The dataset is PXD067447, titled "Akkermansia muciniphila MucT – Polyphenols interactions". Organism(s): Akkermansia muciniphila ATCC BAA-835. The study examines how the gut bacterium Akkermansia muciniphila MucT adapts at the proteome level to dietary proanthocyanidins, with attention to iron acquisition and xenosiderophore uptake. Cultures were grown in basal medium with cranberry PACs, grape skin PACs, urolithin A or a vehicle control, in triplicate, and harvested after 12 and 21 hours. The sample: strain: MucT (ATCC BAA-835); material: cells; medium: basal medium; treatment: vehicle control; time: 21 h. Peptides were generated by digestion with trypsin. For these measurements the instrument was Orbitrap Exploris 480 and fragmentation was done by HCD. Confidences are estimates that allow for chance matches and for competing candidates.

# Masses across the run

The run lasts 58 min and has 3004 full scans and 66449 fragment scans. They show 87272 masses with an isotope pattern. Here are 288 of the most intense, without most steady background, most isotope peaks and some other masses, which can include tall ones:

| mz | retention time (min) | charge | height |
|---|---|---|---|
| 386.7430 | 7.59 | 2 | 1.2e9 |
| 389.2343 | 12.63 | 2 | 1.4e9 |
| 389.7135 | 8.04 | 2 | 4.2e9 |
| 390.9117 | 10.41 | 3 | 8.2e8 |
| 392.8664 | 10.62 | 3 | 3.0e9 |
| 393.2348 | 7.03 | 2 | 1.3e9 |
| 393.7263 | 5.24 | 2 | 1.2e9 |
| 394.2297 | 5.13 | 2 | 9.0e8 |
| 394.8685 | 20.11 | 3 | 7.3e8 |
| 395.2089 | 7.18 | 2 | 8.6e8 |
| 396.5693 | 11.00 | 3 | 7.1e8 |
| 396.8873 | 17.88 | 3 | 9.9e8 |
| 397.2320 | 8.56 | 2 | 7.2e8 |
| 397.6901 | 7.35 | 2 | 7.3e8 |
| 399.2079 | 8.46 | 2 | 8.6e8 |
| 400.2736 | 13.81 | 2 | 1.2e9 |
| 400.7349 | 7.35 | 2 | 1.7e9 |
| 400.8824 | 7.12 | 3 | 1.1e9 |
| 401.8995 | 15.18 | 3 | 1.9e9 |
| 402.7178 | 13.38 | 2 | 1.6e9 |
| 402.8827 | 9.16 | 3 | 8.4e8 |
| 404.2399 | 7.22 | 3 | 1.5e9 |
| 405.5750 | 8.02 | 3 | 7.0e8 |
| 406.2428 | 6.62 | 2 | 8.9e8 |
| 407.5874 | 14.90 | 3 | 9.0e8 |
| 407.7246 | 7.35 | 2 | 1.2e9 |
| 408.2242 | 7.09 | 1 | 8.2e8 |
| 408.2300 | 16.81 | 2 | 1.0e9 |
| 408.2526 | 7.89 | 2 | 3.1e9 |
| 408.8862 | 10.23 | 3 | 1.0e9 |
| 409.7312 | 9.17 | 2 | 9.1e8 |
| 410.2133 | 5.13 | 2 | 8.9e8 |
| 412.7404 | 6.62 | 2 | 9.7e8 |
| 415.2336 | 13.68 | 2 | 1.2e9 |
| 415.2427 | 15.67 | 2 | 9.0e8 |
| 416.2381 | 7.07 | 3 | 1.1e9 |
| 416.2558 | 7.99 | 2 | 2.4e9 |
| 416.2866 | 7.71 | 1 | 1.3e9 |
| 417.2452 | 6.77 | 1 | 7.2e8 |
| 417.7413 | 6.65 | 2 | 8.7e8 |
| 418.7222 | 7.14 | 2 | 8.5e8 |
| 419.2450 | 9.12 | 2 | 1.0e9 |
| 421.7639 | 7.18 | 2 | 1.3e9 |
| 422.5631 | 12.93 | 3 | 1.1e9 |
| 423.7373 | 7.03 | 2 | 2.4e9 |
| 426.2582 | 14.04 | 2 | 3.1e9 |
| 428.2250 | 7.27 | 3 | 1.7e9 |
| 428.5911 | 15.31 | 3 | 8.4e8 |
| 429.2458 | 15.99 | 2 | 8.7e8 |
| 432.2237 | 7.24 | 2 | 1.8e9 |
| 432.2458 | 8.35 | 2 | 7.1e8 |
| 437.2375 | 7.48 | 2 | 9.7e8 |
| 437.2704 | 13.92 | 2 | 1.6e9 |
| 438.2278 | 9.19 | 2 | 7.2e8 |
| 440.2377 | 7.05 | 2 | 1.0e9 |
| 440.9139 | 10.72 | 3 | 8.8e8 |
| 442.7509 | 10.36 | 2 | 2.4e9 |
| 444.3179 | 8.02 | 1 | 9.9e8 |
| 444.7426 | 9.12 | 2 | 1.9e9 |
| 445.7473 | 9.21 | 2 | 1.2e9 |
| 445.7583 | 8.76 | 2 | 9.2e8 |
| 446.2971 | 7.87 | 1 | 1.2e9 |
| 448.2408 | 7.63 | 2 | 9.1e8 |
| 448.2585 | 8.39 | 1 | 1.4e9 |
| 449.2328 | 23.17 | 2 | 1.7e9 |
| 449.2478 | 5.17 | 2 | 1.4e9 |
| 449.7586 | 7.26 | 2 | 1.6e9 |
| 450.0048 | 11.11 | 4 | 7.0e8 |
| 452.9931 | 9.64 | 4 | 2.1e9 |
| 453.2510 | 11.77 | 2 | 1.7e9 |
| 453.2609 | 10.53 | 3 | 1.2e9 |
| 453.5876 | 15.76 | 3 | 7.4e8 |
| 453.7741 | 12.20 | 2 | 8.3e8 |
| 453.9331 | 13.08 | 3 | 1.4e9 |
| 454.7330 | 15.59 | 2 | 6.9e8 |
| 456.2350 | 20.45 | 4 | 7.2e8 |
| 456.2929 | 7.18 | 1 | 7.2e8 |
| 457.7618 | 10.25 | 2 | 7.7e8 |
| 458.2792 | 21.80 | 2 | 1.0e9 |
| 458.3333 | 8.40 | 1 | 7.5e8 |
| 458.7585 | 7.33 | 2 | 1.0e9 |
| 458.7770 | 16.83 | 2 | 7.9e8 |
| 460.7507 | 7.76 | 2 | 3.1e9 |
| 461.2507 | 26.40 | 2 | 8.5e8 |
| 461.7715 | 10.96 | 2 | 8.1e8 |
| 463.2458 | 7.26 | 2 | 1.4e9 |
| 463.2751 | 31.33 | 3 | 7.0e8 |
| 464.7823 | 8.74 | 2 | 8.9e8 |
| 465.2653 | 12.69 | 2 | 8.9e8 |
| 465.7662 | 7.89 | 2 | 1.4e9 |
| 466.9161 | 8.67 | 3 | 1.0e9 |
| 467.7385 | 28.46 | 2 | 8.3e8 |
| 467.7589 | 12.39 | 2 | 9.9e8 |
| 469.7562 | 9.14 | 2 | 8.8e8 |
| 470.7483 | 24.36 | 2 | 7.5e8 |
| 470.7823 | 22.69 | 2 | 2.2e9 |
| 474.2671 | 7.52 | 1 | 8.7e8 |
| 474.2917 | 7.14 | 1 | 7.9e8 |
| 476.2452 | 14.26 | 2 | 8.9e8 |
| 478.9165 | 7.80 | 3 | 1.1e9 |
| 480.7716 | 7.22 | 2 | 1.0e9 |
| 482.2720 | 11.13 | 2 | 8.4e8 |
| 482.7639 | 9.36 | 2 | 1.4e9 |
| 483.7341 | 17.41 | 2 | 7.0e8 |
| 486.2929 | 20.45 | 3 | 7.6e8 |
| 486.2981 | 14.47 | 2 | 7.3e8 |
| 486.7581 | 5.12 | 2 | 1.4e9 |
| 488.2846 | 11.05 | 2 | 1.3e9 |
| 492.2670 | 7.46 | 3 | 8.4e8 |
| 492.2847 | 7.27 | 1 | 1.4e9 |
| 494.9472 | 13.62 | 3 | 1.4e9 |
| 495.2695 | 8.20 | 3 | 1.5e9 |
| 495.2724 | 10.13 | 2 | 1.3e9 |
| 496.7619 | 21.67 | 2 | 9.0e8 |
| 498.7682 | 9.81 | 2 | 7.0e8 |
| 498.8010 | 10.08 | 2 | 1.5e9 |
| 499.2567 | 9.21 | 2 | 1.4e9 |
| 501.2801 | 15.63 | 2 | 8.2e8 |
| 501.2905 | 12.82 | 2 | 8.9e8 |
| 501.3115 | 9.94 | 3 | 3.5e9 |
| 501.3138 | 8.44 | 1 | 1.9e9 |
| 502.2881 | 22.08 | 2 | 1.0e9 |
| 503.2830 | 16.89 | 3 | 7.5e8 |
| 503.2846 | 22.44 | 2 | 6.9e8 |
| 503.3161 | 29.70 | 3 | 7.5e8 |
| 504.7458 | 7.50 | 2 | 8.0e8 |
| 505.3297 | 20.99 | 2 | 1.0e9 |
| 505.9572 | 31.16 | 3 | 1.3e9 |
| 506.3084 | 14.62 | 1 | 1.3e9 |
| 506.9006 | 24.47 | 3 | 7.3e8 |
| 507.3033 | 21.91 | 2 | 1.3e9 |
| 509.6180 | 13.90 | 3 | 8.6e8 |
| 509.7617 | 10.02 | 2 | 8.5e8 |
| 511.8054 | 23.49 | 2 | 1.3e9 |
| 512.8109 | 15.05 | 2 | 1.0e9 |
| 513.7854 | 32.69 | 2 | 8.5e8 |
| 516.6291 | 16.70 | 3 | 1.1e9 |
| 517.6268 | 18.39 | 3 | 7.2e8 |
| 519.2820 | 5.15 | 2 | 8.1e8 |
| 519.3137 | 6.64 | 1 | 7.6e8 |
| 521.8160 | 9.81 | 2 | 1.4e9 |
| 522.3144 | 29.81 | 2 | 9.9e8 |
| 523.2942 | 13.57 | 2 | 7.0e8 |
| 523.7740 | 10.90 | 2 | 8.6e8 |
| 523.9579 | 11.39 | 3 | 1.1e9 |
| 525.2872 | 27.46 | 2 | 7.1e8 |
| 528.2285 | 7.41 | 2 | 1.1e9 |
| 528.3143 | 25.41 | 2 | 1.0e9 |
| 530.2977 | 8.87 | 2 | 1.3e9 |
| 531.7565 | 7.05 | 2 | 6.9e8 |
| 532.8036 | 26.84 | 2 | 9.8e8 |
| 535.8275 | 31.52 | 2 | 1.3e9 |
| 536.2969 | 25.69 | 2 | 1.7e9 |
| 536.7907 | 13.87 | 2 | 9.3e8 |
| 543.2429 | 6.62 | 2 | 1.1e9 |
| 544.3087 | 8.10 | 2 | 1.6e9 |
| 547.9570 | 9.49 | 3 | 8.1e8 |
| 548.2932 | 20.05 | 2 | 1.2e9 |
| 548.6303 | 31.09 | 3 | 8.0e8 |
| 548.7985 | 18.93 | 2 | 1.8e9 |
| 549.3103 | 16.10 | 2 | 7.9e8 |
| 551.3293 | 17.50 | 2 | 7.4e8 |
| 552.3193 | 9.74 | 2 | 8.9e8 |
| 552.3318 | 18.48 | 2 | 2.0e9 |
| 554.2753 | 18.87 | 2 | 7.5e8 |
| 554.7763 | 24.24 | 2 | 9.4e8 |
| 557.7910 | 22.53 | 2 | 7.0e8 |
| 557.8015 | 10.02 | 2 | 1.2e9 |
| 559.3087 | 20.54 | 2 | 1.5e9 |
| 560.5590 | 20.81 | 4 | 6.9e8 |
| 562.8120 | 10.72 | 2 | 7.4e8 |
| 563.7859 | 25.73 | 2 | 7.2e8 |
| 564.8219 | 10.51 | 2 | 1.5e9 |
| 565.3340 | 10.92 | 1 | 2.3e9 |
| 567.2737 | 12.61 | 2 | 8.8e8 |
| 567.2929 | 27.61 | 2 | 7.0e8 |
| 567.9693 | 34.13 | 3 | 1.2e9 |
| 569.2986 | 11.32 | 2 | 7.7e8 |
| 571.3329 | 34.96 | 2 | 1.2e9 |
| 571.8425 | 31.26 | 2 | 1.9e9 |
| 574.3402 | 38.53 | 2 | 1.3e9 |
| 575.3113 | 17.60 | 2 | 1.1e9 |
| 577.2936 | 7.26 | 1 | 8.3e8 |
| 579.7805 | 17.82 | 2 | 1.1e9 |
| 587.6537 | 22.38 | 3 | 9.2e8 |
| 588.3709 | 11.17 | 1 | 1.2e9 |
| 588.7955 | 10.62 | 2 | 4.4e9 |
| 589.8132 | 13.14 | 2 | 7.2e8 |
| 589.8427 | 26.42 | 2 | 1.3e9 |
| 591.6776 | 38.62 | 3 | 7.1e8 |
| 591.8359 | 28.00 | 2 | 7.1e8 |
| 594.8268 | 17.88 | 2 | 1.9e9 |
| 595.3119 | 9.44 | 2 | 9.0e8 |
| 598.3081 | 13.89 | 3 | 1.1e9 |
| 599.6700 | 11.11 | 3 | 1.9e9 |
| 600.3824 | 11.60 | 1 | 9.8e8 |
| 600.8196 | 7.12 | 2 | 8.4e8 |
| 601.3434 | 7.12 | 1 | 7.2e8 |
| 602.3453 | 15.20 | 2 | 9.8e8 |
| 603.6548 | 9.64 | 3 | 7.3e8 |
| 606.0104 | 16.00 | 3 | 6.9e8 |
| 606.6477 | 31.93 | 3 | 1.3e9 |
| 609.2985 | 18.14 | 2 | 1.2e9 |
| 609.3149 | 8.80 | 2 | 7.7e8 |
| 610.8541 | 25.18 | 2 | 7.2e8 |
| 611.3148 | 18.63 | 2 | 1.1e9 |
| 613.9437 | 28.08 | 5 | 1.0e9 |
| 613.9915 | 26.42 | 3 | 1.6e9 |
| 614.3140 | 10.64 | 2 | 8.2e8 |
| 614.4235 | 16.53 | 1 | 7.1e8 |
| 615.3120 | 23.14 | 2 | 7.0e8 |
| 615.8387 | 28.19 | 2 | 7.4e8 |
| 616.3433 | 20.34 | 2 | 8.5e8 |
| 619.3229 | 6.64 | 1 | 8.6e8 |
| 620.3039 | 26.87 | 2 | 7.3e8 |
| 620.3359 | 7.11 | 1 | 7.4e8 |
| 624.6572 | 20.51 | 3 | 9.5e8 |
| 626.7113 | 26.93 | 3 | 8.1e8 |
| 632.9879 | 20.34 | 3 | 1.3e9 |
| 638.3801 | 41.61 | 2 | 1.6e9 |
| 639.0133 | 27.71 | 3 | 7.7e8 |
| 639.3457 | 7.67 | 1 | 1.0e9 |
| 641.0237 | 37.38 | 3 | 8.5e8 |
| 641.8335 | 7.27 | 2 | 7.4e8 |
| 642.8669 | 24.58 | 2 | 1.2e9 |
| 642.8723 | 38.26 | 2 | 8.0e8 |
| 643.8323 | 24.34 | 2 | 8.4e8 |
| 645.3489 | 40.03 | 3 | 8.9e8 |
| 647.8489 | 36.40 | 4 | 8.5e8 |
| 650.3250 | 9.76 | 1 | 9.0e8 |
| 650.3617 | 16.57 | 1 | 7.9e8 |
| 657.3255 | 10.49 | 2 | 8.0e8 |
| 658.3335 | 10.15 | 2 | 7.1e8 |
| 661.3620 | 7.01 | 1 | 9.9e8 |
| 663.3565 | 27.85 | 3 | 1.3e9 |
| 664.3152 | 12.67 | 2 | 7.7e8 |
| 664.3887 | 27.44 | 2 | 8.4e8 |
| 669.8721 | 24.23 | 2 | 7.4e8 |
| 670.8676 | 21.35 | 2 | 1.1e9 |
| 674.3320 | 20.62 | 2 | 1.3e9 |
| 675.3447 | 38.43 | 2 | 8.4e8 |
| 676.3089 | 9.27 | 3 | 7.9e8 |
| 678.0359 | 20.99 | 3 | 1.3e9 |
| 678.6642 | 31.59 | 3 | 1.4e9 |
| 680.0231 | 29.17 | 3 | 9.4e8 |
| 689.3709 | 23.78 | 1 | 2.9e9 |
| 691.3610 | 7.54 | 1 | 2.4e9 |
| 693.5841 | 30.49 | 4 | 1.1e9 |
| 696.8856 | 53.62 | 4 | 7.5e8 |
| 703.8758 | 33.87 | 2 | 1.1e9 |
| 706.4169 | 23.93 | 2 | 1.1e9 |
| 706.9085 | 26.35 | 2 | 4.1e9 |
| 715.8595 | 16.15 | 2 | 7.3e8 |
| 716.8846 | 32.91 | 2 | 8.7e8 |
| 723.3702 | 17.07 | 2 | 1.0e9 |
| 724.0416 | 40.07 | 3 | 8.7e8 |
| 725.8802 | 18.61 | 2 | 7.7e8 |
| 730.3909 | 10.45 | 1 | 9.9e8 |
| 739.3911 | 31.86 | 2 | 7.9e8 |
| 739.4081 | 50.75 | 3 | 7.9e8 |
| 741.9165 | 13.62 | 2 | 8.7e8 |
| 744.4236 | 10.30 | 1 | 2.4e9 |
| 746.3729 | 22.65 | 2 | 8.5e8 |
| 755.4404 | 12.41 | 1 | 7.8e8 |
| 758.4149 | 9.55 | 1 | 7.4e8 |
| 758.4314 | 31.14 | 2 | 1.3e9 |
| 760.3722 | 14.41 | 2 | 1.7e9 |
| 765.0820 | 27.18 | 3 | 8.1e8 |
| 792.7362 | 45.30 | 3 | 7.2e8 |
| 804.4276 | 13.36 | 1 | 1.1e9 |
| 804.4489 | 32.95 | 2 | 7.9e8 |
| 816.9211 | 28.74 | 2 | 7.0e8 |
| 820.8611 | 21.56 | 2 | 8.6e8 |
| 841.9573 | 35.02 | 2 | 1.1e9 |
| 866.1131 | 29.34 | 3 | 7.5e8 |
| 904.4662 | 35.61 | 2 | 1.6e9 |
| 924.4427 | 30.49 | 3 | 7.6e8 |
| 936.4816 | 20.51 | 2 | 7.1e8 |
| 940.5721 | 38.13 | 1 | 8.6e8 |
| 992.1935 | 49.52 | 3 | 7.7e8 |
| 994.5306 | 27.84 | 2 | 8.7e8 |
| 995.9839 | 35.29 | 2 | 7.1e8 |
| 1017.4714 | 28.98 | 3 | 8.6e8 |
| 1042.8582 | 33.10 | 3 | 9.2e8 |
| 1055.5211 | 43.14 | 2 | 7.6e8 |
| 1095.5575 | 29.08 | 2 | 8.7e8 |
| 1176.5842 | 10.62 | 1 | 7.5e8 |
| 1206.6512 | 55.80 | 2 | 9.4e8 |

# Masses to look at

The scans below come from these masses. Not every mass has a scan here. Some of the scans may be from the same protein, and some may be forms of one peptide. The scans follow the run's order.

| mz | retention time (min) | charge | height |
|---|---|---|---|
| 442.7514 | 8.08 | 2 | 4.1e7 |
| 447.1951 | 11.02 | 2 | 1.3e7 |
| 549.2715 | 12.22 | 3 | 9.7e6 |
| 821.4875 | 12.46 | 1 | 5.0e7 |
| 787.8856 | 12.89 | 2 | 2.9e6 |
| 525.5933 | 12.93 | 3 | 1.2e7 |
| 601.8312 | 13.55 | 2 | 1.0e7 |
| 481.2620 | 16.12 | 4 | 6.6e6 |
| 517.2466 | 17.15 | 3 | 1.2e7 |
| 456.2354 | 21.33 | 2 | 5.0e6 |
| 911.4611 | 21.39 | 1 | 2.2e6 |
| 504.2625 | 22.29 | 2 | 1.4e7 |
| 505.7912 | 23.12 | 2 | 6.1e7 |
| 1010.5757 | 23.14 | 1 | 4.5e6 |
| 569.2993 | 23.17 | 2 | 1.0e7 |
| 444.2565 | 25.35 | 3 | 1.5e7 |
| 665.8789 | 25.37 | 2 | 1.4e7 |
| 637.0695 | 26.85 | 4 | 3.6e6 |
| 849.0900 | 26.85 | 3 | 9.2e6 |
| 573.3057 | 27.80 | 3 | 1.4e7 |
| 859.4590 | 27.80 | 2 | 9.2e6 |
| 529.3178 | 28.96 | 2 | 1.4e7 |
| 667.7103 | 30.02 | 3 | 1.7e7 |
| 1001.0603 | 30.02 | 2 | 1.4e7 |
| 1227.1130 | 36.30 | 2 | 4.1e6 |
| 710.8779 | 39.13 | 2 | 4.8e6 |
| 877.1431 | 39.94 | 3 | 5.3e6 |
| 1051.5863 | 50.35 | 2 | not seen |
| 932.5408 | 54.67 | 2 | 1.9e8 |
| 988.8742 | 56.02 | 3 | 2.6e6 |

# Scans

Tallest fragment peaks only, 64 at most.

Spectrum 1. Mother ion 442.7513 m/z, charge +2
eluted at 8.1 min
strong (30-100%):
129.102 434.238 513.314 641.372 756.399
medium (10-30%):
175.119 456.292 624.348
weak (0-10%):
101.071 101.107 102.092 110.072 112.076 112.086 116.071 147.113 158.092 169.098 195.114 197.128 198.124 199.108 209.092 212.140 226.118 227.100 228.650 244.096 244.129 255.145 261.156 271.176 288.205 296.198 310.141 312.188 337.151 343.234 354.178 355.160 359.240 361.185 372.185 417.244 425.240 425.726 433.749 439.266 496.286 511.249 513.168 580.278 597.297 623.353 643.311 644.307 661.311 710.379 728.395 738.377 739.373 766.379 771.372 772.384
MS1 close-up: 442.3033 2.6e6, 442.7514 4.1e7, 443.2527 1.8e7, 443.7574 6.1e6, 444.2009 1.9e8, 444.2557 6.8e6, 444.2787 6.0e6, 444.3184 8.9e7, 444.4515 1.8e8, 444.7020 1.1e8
Call: KDQGPALR (99%)
Protein: Alpha-1,3-galactosidase B (glaB, B2UNU8)
Fragment ions: 756.399: y7 | 641.372: y6 | 513.314: y5 | 434.238: precursor-17(2+) | 175.119: y1 | 456.292: y4 | 624.348: y6-17 | 244.129: b2 | 226.118: b2-18 | 433.749: precursor-18(2+) | 101.107: a1 | 227.100: b2-17 | 739.373: y7-17 | 355.160: b3-17 | 354.178: b3-18 | 158.092: y1-17 | 597.297: b6 | 496.286: y5-17 | 271.176: y2-17 | 372.185: b3 | 101.071: Q immonium | 288.205: y2 | 710.379: b7 | 112.086: R-17 immonium | 580.278: b6-17 | 169.098: int PA | 359.240: y3 | 228.650: y4(2+) | 439.266: y4-17

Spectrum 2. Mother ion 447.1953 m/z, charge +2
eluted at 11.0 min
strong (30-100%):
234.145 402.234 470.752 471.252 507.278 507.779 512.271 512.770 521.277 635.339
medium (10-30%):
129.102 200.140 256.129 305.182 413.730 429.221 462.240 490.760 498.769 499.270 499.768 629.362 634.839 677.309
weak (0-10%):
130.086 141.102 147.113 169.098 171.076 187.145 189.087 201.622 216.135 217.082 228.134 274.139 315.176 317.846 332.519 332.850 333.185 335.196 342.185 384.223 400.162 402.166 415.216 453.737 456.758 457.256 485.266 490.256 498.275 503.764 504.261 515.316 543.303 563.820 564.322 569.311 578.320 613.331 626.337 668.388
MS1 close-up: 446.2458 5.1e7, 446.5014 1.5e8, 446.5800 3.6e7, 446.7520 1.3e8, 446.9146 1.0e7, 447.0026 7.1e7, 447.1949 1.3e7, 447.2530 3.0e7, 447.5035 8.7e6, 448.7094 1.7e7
Call: SEDFHMK (75%)
Protein: Alpha-1,3-galactosidase B (glaB, B2UNU8), if the peptide is right
Fragment ions: 129.102: y1-18 | 677.309: y5 | 189.087: a2 | 147.113: y1 | 415.216: y3 | 217.082: b2 | 130.086: y1-17

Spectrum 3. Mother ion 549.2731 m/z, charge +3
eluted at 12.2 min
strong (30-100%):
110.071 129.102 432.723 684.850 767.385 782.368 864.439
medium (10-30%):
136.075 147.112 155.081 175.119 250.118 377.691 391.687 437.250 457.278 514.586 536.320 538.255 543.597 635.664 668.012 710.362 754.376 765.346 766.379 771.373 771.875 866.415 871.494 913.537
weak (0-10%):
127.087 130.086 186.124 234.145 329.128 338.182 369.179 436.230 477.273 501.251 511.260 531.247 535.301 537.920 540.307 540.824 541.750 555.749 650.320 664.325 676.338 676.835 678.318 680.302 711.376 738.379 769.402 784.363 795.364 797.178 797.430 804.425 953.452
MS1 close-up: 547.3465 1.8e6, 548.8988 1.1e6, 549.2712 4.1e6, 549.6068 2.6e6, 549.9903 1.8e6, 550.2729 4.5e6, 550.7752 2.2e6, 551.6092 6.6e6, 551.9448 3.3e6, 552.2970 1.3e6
Call: NYNRPHPGC(+71.04)VVYR (90%)
Protein: Alpha-1,3-galactosidase B (glaB, B2UNU8)
Fragment ions: 432.723: y7(2+) | 782.368: b6 | 767.385: y6 | 864.439: y7 | 110.071: H immonium | 684.850: y11(2+) | 710.362: y5 | 754.376: a6 | 250.118: a2 | 543.597: precursor-17(3+) | 536.320: y4 | 766.379: y12(2+) | 175.119: y1 | 437.250: y3 | 136.075: Y immonium | 765.346: b6-17 | 155.081: int PG | 391.687: b6(2+) | 329.128: int PGC(+71.04) | 555.749: b9(2+) | 501.251: y8(2+) | 338.182: y2 | 676.835: y11-17(2+) M+1 | 511.260: y12(3+) | 676.338: y11-17(2+) | 127.087: int PG-28

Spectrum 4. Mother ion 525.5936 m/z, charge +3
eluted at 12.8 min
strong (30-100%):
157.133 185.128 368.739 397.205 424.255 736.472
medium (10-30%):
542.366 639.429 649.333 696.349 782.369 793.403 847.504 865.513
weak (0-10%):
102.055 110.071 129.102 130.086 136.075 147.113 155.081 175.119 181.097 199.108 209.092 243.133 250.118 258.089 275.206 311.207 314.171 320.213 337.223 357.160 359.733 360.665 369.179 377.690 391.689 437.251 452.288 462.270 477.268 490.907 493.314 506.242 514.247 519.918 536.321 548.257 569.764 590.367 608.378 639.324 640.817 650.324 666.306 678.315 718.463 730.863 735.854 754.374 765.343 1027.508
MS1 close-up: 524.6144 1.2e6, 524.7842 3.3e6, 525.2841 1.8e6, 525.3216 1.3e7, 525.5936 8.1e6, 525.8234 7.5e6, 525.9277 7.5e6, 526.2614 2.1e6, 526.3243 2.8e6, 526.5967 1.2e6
Relative to scan 3, this peptide measures about 71.04 Da lighter. The peaks in common include scan 3's b6, b6(2+), y1, y3 and y4. Shifted by that mass, divided by the ion's charge: that scan's y5 to 639.324, y6 to 696.349, y7 to 793.403, y7(2+) to 397.205, y11(2+) to 649.333.
Call: NYNRPHPGCVVYR (99%)
Protein: Alpha-1,3-galactosidase B (glaB, B2UNU8)
Fragment ions: 397.205: y7(2+) | 696.349: y6 | 782.369: b6 | 793.403: y7 | 649.333: y11(2+) | 754.374: a6 | 250.118: a2 | 730.863: y12(2+) | 519.918: precursor-17(3+) | 175.119: y1 | 639.324: y5 | 136.075: Y immonium | 765.343: b6-17 | 437.251: y3 | 548.257: b4 | 391.689: b6(2+) | 110.071: H immonium | 536.321: y4 | 640.817: y11-17(2+) | 569.764: b10(2+) | 1027.508: y9 | 258.089: int PGC | 357.160: int PGCV
Probably mixed in: AIEPPPGIKK/2 at m/z 525.32, with 147.113: y1 | 185.128: b2 | 275.206: y2 | 314.171: b3 | 542.366: y5 | 736.472: y7 | 865.513: y8

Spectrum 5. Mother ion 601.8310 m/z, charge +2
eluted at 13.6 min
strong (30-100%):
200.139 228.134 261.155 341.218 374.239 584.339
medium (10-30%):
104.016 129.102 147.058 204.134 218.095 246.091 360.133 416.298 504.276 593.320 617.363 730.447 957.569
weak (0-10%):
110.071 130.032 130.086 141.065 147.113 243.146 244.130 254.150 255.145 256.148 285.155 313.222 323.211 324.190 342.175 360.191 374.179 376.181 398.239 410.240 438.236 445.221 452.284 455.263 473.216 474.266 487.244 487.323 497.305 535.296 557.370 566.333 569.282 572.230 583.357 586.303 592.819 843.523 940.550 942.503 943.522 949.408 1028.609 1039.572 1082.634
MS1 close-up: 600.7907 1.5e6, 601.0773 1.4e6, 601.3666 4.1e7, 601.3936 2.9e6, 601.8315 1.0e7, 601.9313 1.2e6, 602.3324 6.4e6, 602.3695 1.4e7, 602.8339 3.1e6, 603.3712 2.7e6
Call: C(+71.04)ANILIKDNK (90%)
Protein: Alpha-1,3-galactosidase B (glaB, B2UNU8)
Fragment ions: 261.155: y2 | 228.134: int NI | 341.218: int NIL | 200.139: int NI-28 | 360.133: b3 | 730.447: y6 | 957.569: y8 | 129.102: y1-18 | 218.095: a2 | 504.276: y4 | 617.363: y5 | 147.058: a1 | 246.091: b2 | 593.320: precursor-17(2+) | 147.113: y1 | 942.503: b8 | 473.216: b4 | 843.523: y7 | 376.181: y3 | 940.550: y8-17 | 586.303: b5 | 243.146: y2-18 | 445.221: a4 | 592.819: precursor-18(2+) | 1028.609: y9 | 569.282: b5-17 | 244.130: y2-17 | 487.244: y4-17 | 130.086: y1-17

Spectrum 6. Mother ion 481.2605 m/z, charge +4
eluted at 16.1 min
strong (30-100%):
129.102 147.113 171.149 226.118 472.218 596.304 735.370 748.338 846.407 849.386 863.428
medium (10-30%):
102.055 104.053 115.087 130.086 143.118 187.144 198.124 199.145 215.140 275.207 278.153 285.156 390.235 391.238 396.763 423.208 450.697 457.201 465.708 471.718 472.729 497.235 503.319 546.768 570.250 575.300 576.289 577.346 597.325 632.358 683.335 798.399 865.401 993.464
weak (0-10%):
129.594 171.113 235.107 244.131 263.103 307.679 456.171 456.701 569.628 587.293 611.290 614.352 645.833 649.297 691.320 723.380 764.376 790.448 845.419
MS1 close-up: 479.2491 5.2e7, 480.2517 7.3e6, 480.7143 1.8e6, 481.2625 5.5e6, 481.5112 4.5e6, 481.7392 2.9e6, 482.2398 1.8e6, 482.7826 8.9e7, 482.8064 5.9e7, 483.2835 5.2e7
Call: VVKTDDRFTEVEIDKK (99%)
Protein: Alpha-1,3-galactosidase B (glaB, B2UNU8)
Fragment ions: 129.102: y1-18 | 147.113: y1 | 171.149: a2 | 596.304: b10(2+) | 798.399: y13(2+) | 275.207: y2 | 102.055: E immonium | 632.358: y5 | 503.319: y4 | 130.086: y1-17 | 390.235: y3 | 575.300: y14(3+) | 199.145: b2 | 614.352: y5-18 | 307.679: y5-18(2+) | 129.594: y2-17(2+) | 645.833: b11(2+) | 587.293: b10-18(2+)

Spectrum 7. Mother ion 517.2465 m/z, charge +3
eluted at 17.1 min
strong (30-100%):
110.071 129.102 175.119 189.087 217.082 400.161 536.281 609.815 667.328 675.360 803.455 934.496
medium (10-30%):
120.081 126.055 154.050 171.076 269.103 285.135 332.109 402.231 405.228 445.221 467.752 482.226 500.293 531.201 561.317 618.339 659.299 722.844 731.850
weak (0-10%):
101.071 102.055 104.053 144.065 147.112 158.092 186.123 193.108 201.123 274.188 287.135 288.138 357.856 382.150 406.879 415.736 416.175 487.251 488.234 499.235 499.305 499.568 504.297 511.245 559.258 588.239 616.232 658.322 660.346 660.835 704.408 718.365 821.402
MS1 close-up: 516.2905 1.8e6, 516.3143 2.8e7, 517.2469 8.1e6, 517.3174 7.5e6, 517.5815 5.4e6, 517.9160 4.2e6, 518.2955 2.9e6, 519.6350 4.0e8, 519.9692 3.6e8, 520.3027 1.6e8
Call: SEDFHMKGGGVMVR (99%)
Protein: Alpha-1,3-galactosidase B (glaB, B2UNU8)
Fragment ions: 675.360: y7 | 667.328: y12(2+) | 189.087: a2 | 803.455: y8 | 536.281: y10(2+) | 175.119: y1 | 934.496: y9 | 110.071: H immonium | 400.161: int DFH | 217.082: b2 | 609.815: y11(2+) | 405.228: y3 | 731.850: y13(2+) | 618.339: y6 | 332.109: b3 | 285.135: int FH | 467.752: y9(2+) | 120.081: F immonium | 402.231: y8(2+) | 722.844: y13-18(2+) | 561.317: y5 | 531.201: int DFHM | 445.221: y12(3+) | 288.138: int GVM | 104.053: M immonium | 406.879: y11(3+) | 102.055: E immonium | 616.232: b5 | 416.175: int FHM | 588.239: a5 | 186.123: int KG | 488.234: y13(3+) | 274.188: y2 | 158.092: y1-17 | 511.245: precursor-18(3+) | 504.297: y4

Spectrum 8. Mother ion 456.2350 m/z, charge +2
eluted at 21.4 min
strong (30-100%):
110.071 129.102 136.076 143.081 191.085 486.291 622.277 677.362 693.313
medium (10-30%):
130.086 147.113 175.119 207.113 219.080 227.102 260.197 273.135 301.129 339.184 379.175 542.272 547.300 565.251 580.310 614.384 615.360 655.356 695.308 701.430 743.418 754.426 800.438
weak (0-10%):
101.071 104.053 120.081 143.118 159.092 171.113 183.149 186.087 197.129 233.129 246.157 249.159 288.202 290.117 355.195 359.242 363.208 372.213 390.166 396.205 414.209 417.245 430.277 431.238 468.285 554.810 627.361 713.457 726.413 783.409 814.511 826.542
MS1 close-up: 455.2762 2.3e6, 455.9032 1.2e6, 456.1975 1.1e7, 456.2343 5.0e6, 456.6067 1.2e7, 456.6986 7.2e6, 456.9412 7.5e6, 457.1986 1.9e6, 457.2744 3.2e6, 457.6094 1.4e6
Call: AYPYEIR (99%)
Protein: Alpha-1,3-galactosidase B (glaB, B2UNU8)
Fragment ions: 677.362: y5 | 136.076: Y immonium | 207.113: a2 | 339.184: y5(2+) | 580.310: y4 | 175.119: y1 | 417.245: y3 | 288.202: y2
Probably mixed in: HYLQLVKPELK/3 at m/z 456.61, with 147.113: y1 | 260.197: y2 | 301.129: b2 | 486.291: y4 | 542.272: b4 | 614.384: y5 | 655.356: b5 | 713.457: y6 | 754.426: b6 | 826.542: y7

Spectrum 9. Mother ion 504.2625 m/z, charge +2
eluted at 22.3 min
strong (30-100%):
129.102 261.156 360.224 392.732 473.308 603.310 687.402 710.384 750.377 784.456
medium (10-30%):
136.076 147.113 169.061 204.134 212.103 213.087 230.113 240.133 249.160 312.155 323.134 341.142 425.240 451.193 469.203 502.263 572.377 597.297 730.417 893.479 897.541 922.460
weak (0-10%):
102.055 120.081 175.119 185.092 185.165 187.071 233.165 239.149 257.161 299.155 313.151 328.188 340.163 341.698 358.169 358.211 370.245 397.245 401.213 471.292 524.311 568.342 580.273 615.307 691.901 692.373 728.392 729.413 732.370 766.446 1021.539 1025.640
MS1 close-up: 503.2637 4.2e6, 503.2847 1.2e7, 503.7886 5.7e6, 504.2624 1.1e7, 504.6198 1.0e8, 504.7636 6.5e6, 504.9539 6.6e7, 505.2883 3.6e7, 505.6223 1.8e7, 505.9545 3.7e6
Call: GSLFTTPER (90%)
Protein: Alpha-1,3-galactosidase B (glaB, B2UNU8)
Fragment ions: 603.310: y5 | 750.377: y6 | 240.133: b3-18 | 502.263: y4 | 401.213: y3 | 102.055: E immonium | 732.370: y6-18 | 120.081: F immonium | 175.119: y1
Probably mixed in: EGATQKIPDVIVGGK/3 at m/z 504.62, with 147.113: y1 | 187.071: b2 | 204.134: y2 | 261.156: y3 | 360.224: y4 | 473.308: y5 | 572.377: y6 | 615.307: b6 | 687.402: y7 | 728.392: b7 | 784.456: y8 | 897.541: y9 | 1025.640: y10

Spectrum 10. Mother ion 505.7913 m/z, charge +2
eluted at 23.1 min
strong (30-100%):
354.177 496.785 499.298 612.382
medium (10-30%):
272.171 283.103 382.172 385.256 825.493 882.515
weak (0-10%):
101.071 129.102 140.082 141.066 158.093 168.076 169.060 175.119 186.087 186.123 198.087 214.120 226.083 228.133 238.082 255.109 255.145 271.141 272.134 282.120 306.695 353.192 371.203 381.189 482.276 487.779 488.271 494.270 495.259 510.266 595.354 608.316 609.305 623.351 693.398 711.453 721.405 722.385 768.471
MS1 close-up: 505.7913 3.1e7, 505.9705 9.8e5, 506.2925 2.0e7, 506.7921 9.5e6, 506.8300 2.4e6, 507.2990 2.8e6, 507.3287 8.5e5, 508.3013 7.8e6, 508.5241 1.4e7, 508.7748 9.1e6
Call: QGGGVLNIPR (99%)
Protein: Alpha-1,3-galactosidase B (glaB, B2UNU8)
Fragment ions: 496.785: precursor-18(2+) | 612.382: y5 | 499.298: y4 | 272.171: y2 | 825.493: y8 | 882.515: y9 | 382.172: b5-17 | 283.103: b4-17 | 385.256: y3 | 711.453: y6 | 255.145: y2-17 | 101.071: a1 | 768.471: y7 | 168.076: b2-18 | 175.119: y1 | 186.087: b2 | 608.316: b7-18 | 495.259: b6-17 | 169.060: b2-17 | 722.385: b8-17 | 595.354: y5-17 | 482.276: y4-17 | 721.405: b8-18 | 381.189: b5-18 | 158.093: a2 | 226.083: b3-17 | 609.305: b7-17 | 306.695: y5(2+) | 282.120: b4-18 | 214.120: int GGV | 228.133: int LN | 494.270: b6-18 | 271.141: int GGGV

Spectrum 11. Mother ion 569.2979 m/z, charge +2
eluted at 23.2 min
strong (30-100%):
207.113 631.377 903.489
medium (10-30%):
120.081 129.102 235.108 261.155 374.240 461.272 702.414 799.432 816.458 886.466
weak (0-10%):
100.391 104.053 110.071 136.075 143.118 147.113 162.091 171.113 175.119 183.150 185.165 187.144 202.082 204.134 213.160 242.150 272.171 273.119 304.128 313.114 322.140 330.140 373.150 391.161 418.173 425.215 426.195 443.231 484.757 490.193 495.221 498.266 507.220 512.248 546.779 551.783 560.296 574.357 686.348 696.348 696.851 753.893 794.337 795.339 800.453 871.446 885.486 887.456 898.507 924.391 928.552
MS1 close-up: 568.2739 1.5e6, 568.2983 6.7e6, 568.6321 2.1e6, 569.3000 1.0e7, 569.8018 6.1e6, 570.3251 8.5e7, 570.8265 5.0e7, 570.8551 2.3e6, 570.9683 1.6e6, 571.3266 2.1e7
Call: SFSNAGLSIGGK (99%)
Protein: Alpha-1,3-galactosidase B (glaB, B2UNU8)
Fragment ions: 207.113: a2 | 903.489: y10 | 631.377: y7 | 702.414: y8 | 235.108: b2 | 461.272: y5 | 120.081: F immonium | 261.155: y3 | 816.458: y9 | 129.102: y1-18 | 799.432: y9-17 | 374.240: y4 | 886.466: y10-17 | 574.357: y6 | 202.082: int SN | 242.150: int AGL | 507.220: b5 | 322.140: b3 | 171.113: int GL | 143.118: int GL-28 | 147.113: y1 | 204.134: y2 | 885.486: y10-18 | 304.128: b3-18 | 273.119: int SNA | 560.296: precursor-18(2+) | 418.173: b4-18 | 490.193: b5-17 | 330.140: int SNAG

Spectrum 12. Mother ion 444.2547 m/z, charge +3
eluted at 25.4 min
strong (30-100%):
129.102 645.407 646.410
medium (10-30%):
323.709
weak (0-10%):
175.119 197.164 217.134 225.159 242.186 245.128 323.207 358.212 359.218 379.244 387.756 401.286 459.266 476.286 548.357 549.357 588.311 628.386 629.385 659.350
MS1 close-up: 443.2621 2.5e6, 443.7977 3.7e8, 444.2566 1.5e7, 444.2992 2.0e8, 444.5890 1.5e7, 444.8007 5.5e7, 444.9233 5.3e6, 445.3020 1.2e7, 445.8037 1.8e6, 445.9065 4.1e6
Call: KFSIPVAENGIR (90%)
Protein: Alpha-1,3-galactosidase B (glaB, B2UNU8)
Fragment ions: 659.350: y6 | 175.119: y1 | 476.286: b4 | 459.266: y4 | 588.311: y5

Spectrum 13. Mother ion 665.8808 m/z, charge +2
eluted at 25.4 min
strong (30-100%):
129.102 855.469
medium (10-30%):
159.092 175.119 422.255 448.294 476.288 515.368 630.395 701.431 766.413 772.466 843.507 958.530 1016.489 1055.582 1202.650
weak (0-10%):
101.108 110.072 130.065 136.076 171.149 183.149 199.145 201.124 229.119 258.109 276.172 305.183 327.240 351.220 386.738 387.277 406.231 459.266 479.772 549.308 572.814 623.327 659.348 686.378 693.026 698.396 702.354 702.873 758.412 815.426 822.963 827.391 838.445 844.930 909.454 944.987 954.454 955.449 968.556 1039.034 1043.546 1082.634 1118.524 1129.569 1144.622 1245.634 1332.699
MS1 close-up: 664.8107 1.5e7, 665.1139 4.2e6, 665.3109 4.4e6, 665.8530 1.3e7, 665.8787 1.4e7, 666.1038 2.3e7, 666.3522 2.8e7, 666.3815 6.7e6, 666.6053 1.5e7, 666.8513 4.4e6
Same neutral mass as scan 12, in a different charge state and at about the same time. The peaks in common include that scan's b4, y1, y4 and y6.
Call: KFSIPVAENGIR (99%)
Protein: Alpha-1,3-galactosidase B (glaB, B2UNU8)
Fragment ions: 855.469: y8 | 1055.582: y10 | 175.119: y1 | 1202.650: y11 | 476.288: b4 | 448.294: a4 | 968.556: y9 | 101.108: a1 | 659.348: y6 | 459.266: y4 | 758.412: y7 | 276.172: b2 | 1043.546: b10 | 838.445: y8-17
Probably mixed in: KVVEQSTEDIKASTWDAAADKVIR/4 at m/z 665.85, with 327.240: b3 | 515.368: y4 | 630.395: y5 | 701.431: y6 | 772.466: y7 | 843.507: y8 | 958.530: y9 | 1016.489: b9 | 1129.569: b10 | 1332.699: y12

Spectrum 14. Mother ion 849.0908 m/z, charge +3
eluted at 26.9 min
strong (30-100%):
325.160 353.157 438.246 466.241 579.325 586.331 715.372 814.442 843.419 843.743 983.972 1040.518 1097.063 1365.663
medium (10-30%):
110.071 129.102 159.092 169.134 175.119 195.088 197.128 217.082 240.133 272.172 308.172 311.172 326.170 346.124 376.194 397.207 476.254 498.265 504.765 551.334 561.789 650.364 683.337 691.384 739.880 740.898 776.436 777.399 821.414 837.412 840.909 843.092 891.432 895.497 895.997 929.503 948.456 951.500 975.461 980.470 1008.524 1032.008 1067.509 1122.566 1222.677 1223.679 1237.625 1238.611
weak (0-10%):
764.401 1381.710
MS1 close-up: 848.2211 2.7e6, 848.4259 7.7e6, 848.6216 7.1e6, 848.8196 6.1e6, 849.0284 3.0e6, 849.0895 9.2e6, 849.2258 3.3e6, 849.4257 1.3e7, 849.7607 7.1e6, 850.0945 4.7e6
Call: GTGHIIANTSDIGWNGHVEPLGGSR (99%)
Protein: Alpha-1,3-galactosidase B (glaB, B2UNU8)
Fragment ions: 466.241: b5 | 586.331: y6 | 1040.518: y20(2+) | 353.157: b4 | 983.972: y19(2+) | 715.372: y7 | 438.246: a5 | 579.325: b6 | 814.442: y8 | 843.419: precursor-17(3+) | 1365.663: y13 | 1097.063: y21(2+) | 325.160: a4 | 948.456: y18(2+) | 1122.566: y11 | 739.880: y14(2+) | 1008.524: y10 | 650.364: b7 | 110.071: H immonium | 683.337: y13(2+) | 1067.509: b11 | 843.092: precursor-18(3+) | 951.500: y9 | 1032.008: y20-17(2+) | 476.254: y9(2+) | 891.432: y17(2+) | 975.461: y19-17(2+) | 159.092: W immonium | 326.170: int VEP | 376.194: y4 | 551.334: a6 | 175.119: y1 | 777.399: y22(3+) | 397.207: int EPLG | 840.909: y16(2+) | 561.789: y11(2+) | 195.088: int GH | 308.172: int GHI | 1237.625: b13 | 980.470: b19(2+) | 504.765: y10(2+) | 764.401: b8

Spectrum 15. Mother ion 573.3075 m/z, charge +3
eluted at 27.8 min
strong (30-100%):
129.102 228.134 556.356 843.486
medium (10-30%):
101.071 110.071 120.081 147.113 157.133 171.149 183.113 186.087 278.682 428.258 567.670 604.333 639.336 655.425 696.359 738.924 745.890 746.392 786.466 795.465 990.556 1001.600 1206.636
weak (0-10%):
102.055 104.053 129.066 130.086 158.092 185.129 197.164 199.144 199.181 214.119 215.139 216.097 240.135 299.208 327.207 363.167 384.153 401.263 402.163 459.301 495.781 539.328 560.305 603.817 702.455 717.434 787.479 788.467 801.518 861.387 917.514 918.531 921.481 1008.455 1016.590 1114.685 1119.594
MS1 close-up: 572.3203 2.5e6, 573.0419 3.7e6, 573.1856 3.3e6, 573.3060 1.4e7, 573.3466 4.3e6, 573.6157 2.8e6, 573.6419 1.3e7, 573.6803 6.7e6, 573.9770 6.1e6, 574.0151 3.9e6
Call: GAVVNASEFGMVPGVRK (99%)
Protein: Alpha-1,3-galactosidase B (glaB, B2UNU8)
Fragment ions: 556.356: y5 | 129.102: y1-18 | 228.134: b3 | 843.486: y8 | 990.556: y9 | 696.359: y13(2+) | 655.425: y6 | 786.466: y7 | 746.392: y14(2+) M+1 | 278.682: y5(2+) | 120.081: F immonium | 171.149: int VV-28 | 1206.636: y11 | 147.113: y1 | 745.890: y14(2+) | 101.071: a2 | 186.087: int NA | 639.336: y12(2+) | 1119.594: y10 | 603.817: y11(2+) | 214.119: int VN | 158.092: int NA-28 | 104.053: M immonium | 129.066: b2 | 102.055: E immonium | 130.086: y1-17 | 560.305: y10(2+) | 495.781: y9(2+) | 402.163: int NASE | 199.144: int VV | 459.301: y4 | 539.328: y5-17
Probably mixed in: KISQFIAEVKGELKK/3 at m/z 573.35, with 702.455: y6 | 717.434: b6 | 788.467: b7 | 801.518: y7 | 917.514: b8 | 1001.600: y9 | 1114.685: y10

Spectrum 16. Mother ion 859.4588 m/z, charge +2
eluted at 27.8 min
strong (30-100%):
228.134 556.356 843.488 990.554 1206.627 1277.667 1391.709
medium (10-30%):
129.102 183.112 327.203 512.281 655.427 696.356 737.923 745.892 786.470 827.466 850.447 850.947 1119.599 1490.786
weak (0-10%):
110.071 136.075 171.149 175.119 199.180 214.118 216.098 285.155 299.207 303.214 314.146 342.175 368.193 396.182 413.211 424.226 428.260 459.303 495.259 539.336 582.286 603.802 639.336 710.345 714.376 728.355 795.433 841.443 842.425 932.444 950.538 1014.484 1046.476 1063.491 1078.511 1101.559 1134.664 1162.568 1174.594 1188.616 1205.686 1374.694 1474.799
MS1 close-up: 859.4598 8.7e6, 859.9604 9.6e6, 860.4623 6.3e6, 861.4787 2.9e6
Same neutral mass as scan 15, at another charge and at about the same time. Shared peaks include that scan's y7, y8, y9, y10, y11, y12(2+), y13(2+) and y14(2+).
Call: GAVVNASEFGMVPGVRK (99%)
Protein: Alpha-1,3-galactosidase B (glaB, B2UNU8)
Fragment ions: 556.356: y5 | 1206.627: y11 | 1391.709: y13 | 228.134: b3 | 990.554: y9 | 843.488: y8 | 1277.667: y12 | 1119.599: y10 | 655.427: y6 | 129.102: y1-18 | 850.947: precursor-17(2+) | 745.892: y14(2+) | 1490.786: y14 | 512.281: b6 | 850.447: precursor-18(2+) | 696.356: y13(2+) | 786.470: y7 | 327.203: b4 | 495.259: b6-17 | 299.207: a4 | 1374.694: y13-17 | 795.433: y15(2+) | 710.345: b8-18 | 303.214: y2 | 539.336: y5-17 | 582.286: b7-17 | 1162.568: b12 | 1188.616: y11-18 | 214.118: int VN | 285.155: int VNA | 639.336: y12(2+) | 459.303: y4 | 1063.491: b11 | 728.355: b8 | 932.444: b10

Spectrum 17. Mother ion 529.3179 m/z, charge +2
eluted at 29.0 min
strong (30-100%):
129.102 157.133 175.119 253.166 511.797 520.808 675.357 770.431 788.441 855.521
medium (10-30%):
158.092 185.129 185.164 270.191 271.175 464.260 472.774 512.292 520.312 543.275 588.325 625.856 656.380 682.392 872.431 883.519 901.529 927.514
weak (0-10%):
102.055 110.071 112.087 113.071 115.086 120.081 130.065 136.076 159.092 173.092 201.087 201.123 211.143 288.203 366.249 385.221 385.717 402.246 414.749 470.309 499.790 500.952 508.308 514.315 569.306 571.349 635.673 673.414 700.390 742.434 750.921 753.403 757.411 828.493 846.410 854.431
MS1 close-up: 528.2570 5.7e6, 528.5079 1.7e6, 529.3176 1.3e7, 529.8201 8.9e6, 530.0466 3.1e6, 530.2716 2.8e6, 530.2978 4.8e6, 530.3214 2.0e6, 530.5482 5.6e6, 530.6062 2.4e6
Call: LRLSWNLR (99%)
Protein: Alpha-1,3-galactosidase B (glaB, B2UNU8)
Fragment ions: 788.441: y6 | 175.119: y1 | 253.166: b2-17 | 770.431: b6 | 675.357: y5 | 520.808: precursor-17(2+) | 855.521: a7 | 883.519: b7 | 927.514: y7-17 | 270.191: b2 | 464.260: y7-17(2+) | 520.312: precursor-18(2+) | 588.325: y4 | 472.774: y7(2+) | 158.092: y1-17 | 271.175: y2-17 | 470.309: b4 | 112.087: R-17 immonium | 201.123: int LS | 385.221: y3-17 | 402.246: y3 | 159.092: W immonium | 385.717: b6(2+) | 366.249: b3-17 | 288.203: y2 | 753.403: b6-17 | 742.434: a6

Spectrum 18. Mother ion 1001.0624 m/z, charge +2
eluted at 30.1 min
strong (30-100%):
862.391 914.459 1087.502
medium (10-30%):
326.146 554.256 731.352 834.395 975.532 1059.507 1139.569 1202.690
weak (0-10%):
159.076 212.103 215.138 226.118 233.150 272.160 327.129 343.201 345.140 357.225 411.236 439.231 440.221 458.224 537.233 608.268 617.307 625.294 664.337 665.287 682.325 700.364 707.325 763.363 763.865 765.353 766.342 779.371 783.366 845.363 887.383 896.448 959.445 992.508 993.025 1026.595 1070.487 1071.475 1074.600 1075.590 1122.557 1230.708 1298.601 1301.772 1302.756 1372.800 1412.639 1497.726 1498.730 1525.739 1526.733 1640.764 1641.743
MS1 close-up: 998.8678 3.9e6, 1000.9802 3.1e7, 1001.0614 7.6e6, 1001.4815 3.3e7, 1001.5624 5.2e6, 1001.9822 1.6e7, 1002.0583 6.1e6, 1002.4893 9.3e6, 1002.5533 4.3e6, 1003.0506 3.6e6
Call: AAQSGTIAVKVPASSLLMTR (90%)
Protein: Alpha-1,3-galactosidase B (glaB, B2UNU8)
Fragment ions: 975.532: y9 | 1202.690: y11 | 1074.600: y10 | 1372.800: y13 | 1026.595: b11 | 1301.772: y12 | 700.364: b8
Probably mixed in: SIRMENMPQPNNLDAGTI/2 at m/z 1000.99, with 233.150: y2 | 357.225: b3 | 617.307: b5 | 731.352: b6 | 862.391: b7 | 914.459: y9 | 959.445: b8 | 1087.502: b9 | 1139.569: y11 | 1298.601: b11 | 1412.639: b12 | 1640.764: b14

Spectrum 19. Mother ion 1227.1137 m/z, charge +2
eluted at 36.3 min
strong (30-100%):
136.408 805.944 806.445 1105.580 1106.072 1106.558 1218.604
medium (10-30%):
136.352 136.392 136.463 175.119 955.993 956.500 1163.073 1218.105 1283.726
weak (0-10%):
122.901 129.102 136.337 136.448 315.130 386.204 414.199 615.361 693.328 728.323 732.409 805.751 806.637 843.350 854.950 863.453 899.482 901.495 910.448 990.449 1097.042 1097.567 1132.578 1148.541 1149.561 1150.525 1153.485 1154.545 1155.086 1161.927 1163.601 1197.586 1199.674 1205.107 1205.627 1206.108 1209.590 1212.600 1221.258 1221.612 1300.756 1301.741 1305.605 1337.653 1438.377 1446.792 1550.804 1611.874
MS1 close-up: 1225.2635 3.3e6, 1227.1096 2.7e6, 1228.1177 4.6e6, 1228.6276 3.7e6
Call: AGDAVENADFYPSVVFRNNIVR (99%)
Protein: Alpha-1,3-galactosidase B (glaB, B2UNU8)
Fragment ions: 806.445: y13(2+) M+1 | 1106.072: y19(2+) M+1 | 805.944: y13(2+) | 1105.580: y19(2+) | 1218.604: precursor-17(2+) | 175.119: y1 | 956.500: y16(2+) M+1 | 1283.726: y11-17 | 955.993: y16(2+) | 1163.073: y20(2+) | 1218.105: precursor-18(2+) | 843.350: b9 | 315.130: b4 | 732.409: y12(2+) | 1446.792: y12-17 | 1300.756: y11 | 901.495: y7-17 | 386.204: a5 | 863.453: y14(2+) | 414.199: b5 | 854.950: y14-17(2+) | 615.361: y5 | 1097.042: y19-17(2+) | 1153.485: b11 | 728.323: b8

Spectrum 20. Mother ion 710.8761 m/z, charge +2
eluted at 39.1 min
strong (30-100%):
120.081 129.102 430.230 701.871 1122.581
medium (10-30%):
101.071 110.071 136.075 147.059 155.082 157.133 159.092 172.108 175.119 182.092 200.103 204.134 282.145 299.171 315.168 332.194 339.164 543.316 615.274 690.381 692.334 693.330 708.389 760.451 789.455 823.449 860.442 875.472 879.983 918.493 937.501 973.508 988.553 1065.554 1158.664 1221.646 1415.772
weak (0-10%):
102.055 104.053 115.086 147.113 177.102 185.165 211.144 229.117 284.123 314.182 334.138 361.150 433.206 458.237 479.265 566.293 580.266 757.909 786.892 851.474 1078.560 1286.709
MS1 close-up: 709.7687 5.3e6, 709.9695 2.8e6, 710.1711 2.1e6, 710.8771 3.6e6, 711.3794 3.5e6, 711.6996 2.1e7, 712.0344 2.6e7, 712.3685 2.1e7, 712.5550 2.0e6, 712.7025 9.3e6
Call: QAVGFEVFLPGEK (98%)
Protein: Alpha-1,3-galactosidase B (glaB, B2UNU8)
Fragment ions: 430.230: y4 | 129.102: y1-18 | 120.081: F immonium | 701.871: precursor-18(2+) | 1122.581: y10 | 918.493: y8 | 690.381: y6 | 200.103: b2 | 789.455: y7 | 172.108: a2 | 299.171: b3 | 1221.646: y11 | 282.145: b3-17 | 339.164: b4-17 | 543.316: y5 | 155.082: int PG | 101.071: a1 | 973.508: b9-18 | 182.092: b2-18 | 1065.554: y9 | 315.168: y3-18 | 615.274: b6-17 | 147.113: y1 | 102.055: E immonium | 284.123: int PGE | 229.117: int EV | 211.144: int LP | 334.138: int GFE | 433.206: int VGFE

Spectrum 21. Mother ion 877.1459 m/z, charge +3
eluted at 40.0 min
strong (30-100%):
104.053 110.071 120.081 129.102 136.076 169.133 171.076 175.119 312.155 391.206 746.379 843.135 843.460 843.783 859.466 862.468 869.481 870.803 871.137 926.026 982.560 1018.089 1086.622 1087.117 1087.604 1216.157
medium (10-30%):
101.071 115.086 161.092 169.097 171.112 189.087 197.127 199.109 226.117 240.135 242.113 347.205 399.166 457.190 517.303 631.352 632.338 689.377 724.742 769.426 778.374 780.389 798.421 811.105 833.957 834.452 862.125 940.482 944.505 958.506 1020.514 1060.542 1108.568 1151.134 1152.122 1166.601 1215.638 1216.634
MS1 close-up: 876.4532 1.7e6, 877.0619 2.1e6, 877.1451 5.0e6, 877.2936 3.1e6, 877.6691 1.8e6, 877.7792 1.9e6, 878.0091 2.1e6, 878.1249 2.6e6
Call: TPEEHALLAEALRAELAGNGPSIIR via the M+1 peak (90%)
Protein: Cobyric acid synthase (cobQ, B2UM57)
Fragment ions: 871.137: precursor-17(3+) | 1087.117: y21(2+) M+1 | 1018.089: y20(2+) | 982.560: y19(2+) | 110.071: H immonium | 1086.622: y21(2+) | 926.026: y18(2+) | 175.119: y1 | 869.481: y17(2+) | 870.803: precursor-18(3+) | 242.113: int GPS | 199.109: b2 | 1151.134: y22(2+) | 834.452: y16(2+) M+1 | 833.957: y16(2+) | 1215.638: y23(2+) | 171.112: a2 | 778.374: b7 | 457.190: b4

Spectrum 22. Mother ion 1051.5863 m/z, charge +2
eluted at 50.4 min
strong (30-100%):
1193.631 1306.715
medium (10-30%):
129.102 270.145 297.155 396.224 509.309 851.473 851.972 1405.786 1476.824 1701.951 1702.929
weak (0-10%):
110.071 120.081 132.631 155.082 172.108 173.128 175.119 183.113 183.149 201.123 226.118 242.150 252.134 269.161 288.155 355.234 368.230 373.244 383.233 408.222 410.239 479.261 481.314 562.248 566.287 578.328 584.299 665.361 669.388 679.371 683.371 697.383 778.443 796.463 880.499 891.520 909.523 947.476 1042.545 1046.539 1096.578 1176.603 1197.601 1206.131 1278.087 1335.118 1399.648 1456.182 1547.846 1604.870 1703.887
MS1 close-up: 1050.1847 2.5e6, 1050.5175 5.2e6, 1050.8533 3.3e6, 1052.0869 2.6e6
Call: LSSLPGAAVLPSEANFLLFR (99%)
Protein: Cobyric acid synthase (cobQ, B2UM57)
Fragment ions: 1193.631: y10 | 1306.715: y11 | 270.145: b3-18 | 396.224: int PGAAV | 1701.951: y16 | 509.309: int PGAAVL | 297.155: int PGAA | 851.972: y16(2+) M+1 | 1405.786: y12 | 1476.824: y13 | 851.473: y16(2+) | 226.118: int PGA | 288.155: b3 | 778.443: b9-18 | 383.233: b4-18 | 355.234: int AAVL | 796.463: b9 | 175.119: y1 | 1604.870: y15 | 201.123: b2 | 120.081: F immonium | 679.371: b8-18 | 1547.846: y14 | 880.499: y7 | 183.113: b2-18 | 155.082: int PG | 173.128: a2 | 1096.578: y9 | 669.388: a8 | 891.520: b10-18 | 909.523: b10 | 697.383: b8 | 1176.603: y10-17 | 242.150: int AAV

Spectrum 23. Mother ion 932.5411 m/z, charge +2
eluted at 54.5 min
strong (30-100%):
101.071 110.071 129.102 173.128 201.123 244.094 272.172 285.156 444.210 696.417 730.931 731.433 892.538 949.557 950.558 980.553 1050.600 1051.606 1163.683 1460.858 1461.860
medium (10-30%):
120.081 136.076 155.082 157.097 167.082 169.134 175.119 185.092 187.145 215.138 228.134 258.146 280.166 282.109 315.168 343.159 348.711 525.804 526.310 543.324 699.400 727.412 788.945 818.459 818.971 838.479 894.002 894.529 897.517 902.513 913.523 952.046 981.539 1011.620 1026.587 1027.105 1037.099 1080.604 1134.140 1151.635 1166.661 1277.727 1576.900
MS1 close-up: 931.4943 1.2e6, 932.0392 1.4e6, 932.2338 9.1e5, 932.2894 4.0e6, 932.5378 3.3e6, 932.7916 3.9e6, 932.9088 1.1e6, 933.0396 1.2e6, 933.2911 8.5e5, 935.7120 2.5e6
Call: RCANILIKNNKVQPPR (25%)
Protein: a variant or close relative of Alpha-1,3-galactosidase B (glaB, B2UNU8), if the peptide is right
Fragment ions: 272.172: y2 | 101.071: Q immonium | 894.529: b8-18 | 1026.587: b9 | 175.119: y1 | 838.479: y7
Probably mixed in: SLNEIKDKLLELGLSLGVQVDPSLLTGPVPQAKPR/4 at m/z 932.04, with 201.123: b2 | 315.168: b3 | 444.210: b4 | 696.417: y6 | 892.538: y8 | 949.557: y9 | 1050.600: y10 | 1163.683: y11 | 1460.858: y14

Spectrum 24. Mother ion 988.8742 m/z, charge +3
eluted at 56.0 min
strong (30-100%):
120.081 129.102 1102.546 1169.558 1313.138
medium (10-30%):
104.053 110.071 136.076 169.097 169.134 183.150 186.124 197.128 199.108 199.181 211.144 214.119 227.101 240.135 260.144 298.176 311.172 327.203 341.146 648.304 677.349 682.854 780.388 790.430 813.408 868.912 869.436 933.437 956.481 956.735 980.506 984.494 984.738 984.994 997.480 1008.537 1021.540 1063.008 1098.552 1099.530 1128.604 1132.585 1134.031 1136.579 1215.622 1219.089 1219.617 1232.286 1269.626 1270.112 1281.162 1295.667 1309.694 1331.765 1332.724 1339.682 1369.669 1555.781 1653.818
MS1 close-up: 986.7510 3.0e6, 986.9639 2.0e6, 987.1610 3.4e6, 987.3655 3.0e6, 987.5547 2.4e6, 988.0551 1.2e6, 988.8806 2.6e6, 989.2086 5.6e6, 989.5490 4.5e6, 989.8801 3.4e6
Call: NVLIENNVFKTFDVPLLFAISTDNLK (60%)
Protein: Alpha-1,3-galactosidase B (glaB, B2UNU8), if the peptide is right
Fragment ions: 129.102: y1-18 | 120.081: F immonium | 1008.537: y9 | 677.349: y6 | 186.124: a2 | 327.203: b3 | 1331.765: y12 | 214.119: b2 | 790.430: y7 | 780.388: b7-17

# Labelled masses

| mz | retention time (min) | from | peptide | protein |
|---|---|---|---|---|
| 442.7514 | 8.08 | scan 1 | KDQGPALR | glaB |
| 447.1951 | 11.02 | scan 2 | SEDFHMK (uncertain) | glaB, if the peptide is right |
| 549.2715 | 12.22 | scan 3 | NYNRPHPGC(+71.04)VVYR | glaB |
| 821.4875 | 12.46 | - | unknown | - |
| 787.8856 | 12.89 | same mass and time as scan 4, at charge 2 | NYNRPHPGCVVYR | glaB |
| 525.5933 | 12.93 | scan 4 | NYNRPHPGCVVYR | glaB |
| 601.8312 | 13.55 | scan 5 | C(+71.04)ANILIKDNK | glaB |
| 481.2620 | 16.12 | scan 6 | VVKTDDRFTEVEIDKK | glaB |
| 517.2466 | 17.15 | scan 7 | SEDFHMKGGGVMVR | glaB |
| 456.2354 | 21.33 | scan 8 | AYPYEIR | glaB |
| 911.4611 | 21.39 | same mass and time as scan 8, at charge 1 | AYPYEIR | glaB |
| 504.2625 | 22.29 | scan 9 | GSLFTTPER | glaB |
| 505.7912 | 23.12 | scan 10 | QGGGVLNIPR | glaB |
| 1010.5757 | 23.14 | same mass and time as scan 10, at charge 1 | QGGGVLNIPR | glaB |
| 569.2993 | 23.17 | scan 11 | SFSNAGLSIGGK | glaB |
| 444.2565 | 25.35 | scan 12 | KFSIPVAENGIR | glaB |
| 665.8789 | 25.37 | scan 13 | KFSIPVAENGIR | glaB |
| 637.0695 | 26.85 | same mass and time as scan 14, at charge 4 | GTGHIIANTSDIGWNGHVEPLGGSR | glaB |
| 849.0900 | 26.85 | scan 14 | GTGHIIANTSDIGWNGHVEPLGGSR | glaB |
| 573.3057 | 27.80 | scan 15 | GAVVNASEFGMVPGVRK | glaB |
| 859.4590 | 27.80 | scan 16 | GAVVNASEFGMVPGVRK | glaB |
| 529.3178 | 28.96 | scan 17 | LRLSWNLR | glaB |
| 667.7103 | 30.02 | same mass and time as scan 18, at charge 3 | AAQSGTIAVKVPASSLLMTR | glaB |
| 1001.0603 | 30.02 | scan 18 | AAQSGTIAVKVPASSLLMTR | glaB |
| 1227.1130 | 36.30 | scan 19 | AGDAVENADFYPSVVFRNNIVR | glaB |
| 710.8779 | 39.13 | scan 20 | QAVGFEVFLPGEK | glaB |
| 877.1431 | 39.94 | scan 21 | TPEEHALLAEALRAELAGNGPSIIR via the M+1 peak | cobQ |
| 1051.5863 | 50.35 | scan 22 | LSSLPGAAVLPSEANFLLFR | cobQ |
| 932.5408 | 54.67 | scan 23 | RCANILIKNNKVQPPR (only a guess) | a variant or close relative of glaB, if the peptide is right |
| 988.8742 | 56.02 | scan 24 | NVLIENNVFKTFDVPLLFAISTDNLK (uncertain) | glaB, if the peptide is right |

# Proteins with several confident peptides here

- Scans 1, 3, 4, 5, 6, 7, 8, 9, 10, 11, 12, 13, 14, 15, 16, 17, 18, 19 and 20: 16 peptides of Alpha-1,3-galactosidase B (glaB, B2UNU8). These scans cover residues 61-80, 91-102, 170-181, 216-239, 248-257, 340-362, 386-418, 432-444, 468-481, 545-557, 599-620, 626-634 and 759-768 of its 794 residues. Scans 2, 23 and 24 may belong here too.
- Scans 21 and 22: 2 peptides of Cobyric acid synthase (cobQ, B2UM57). These scans cover residues 280-299 and 340-364 of its 858 residues.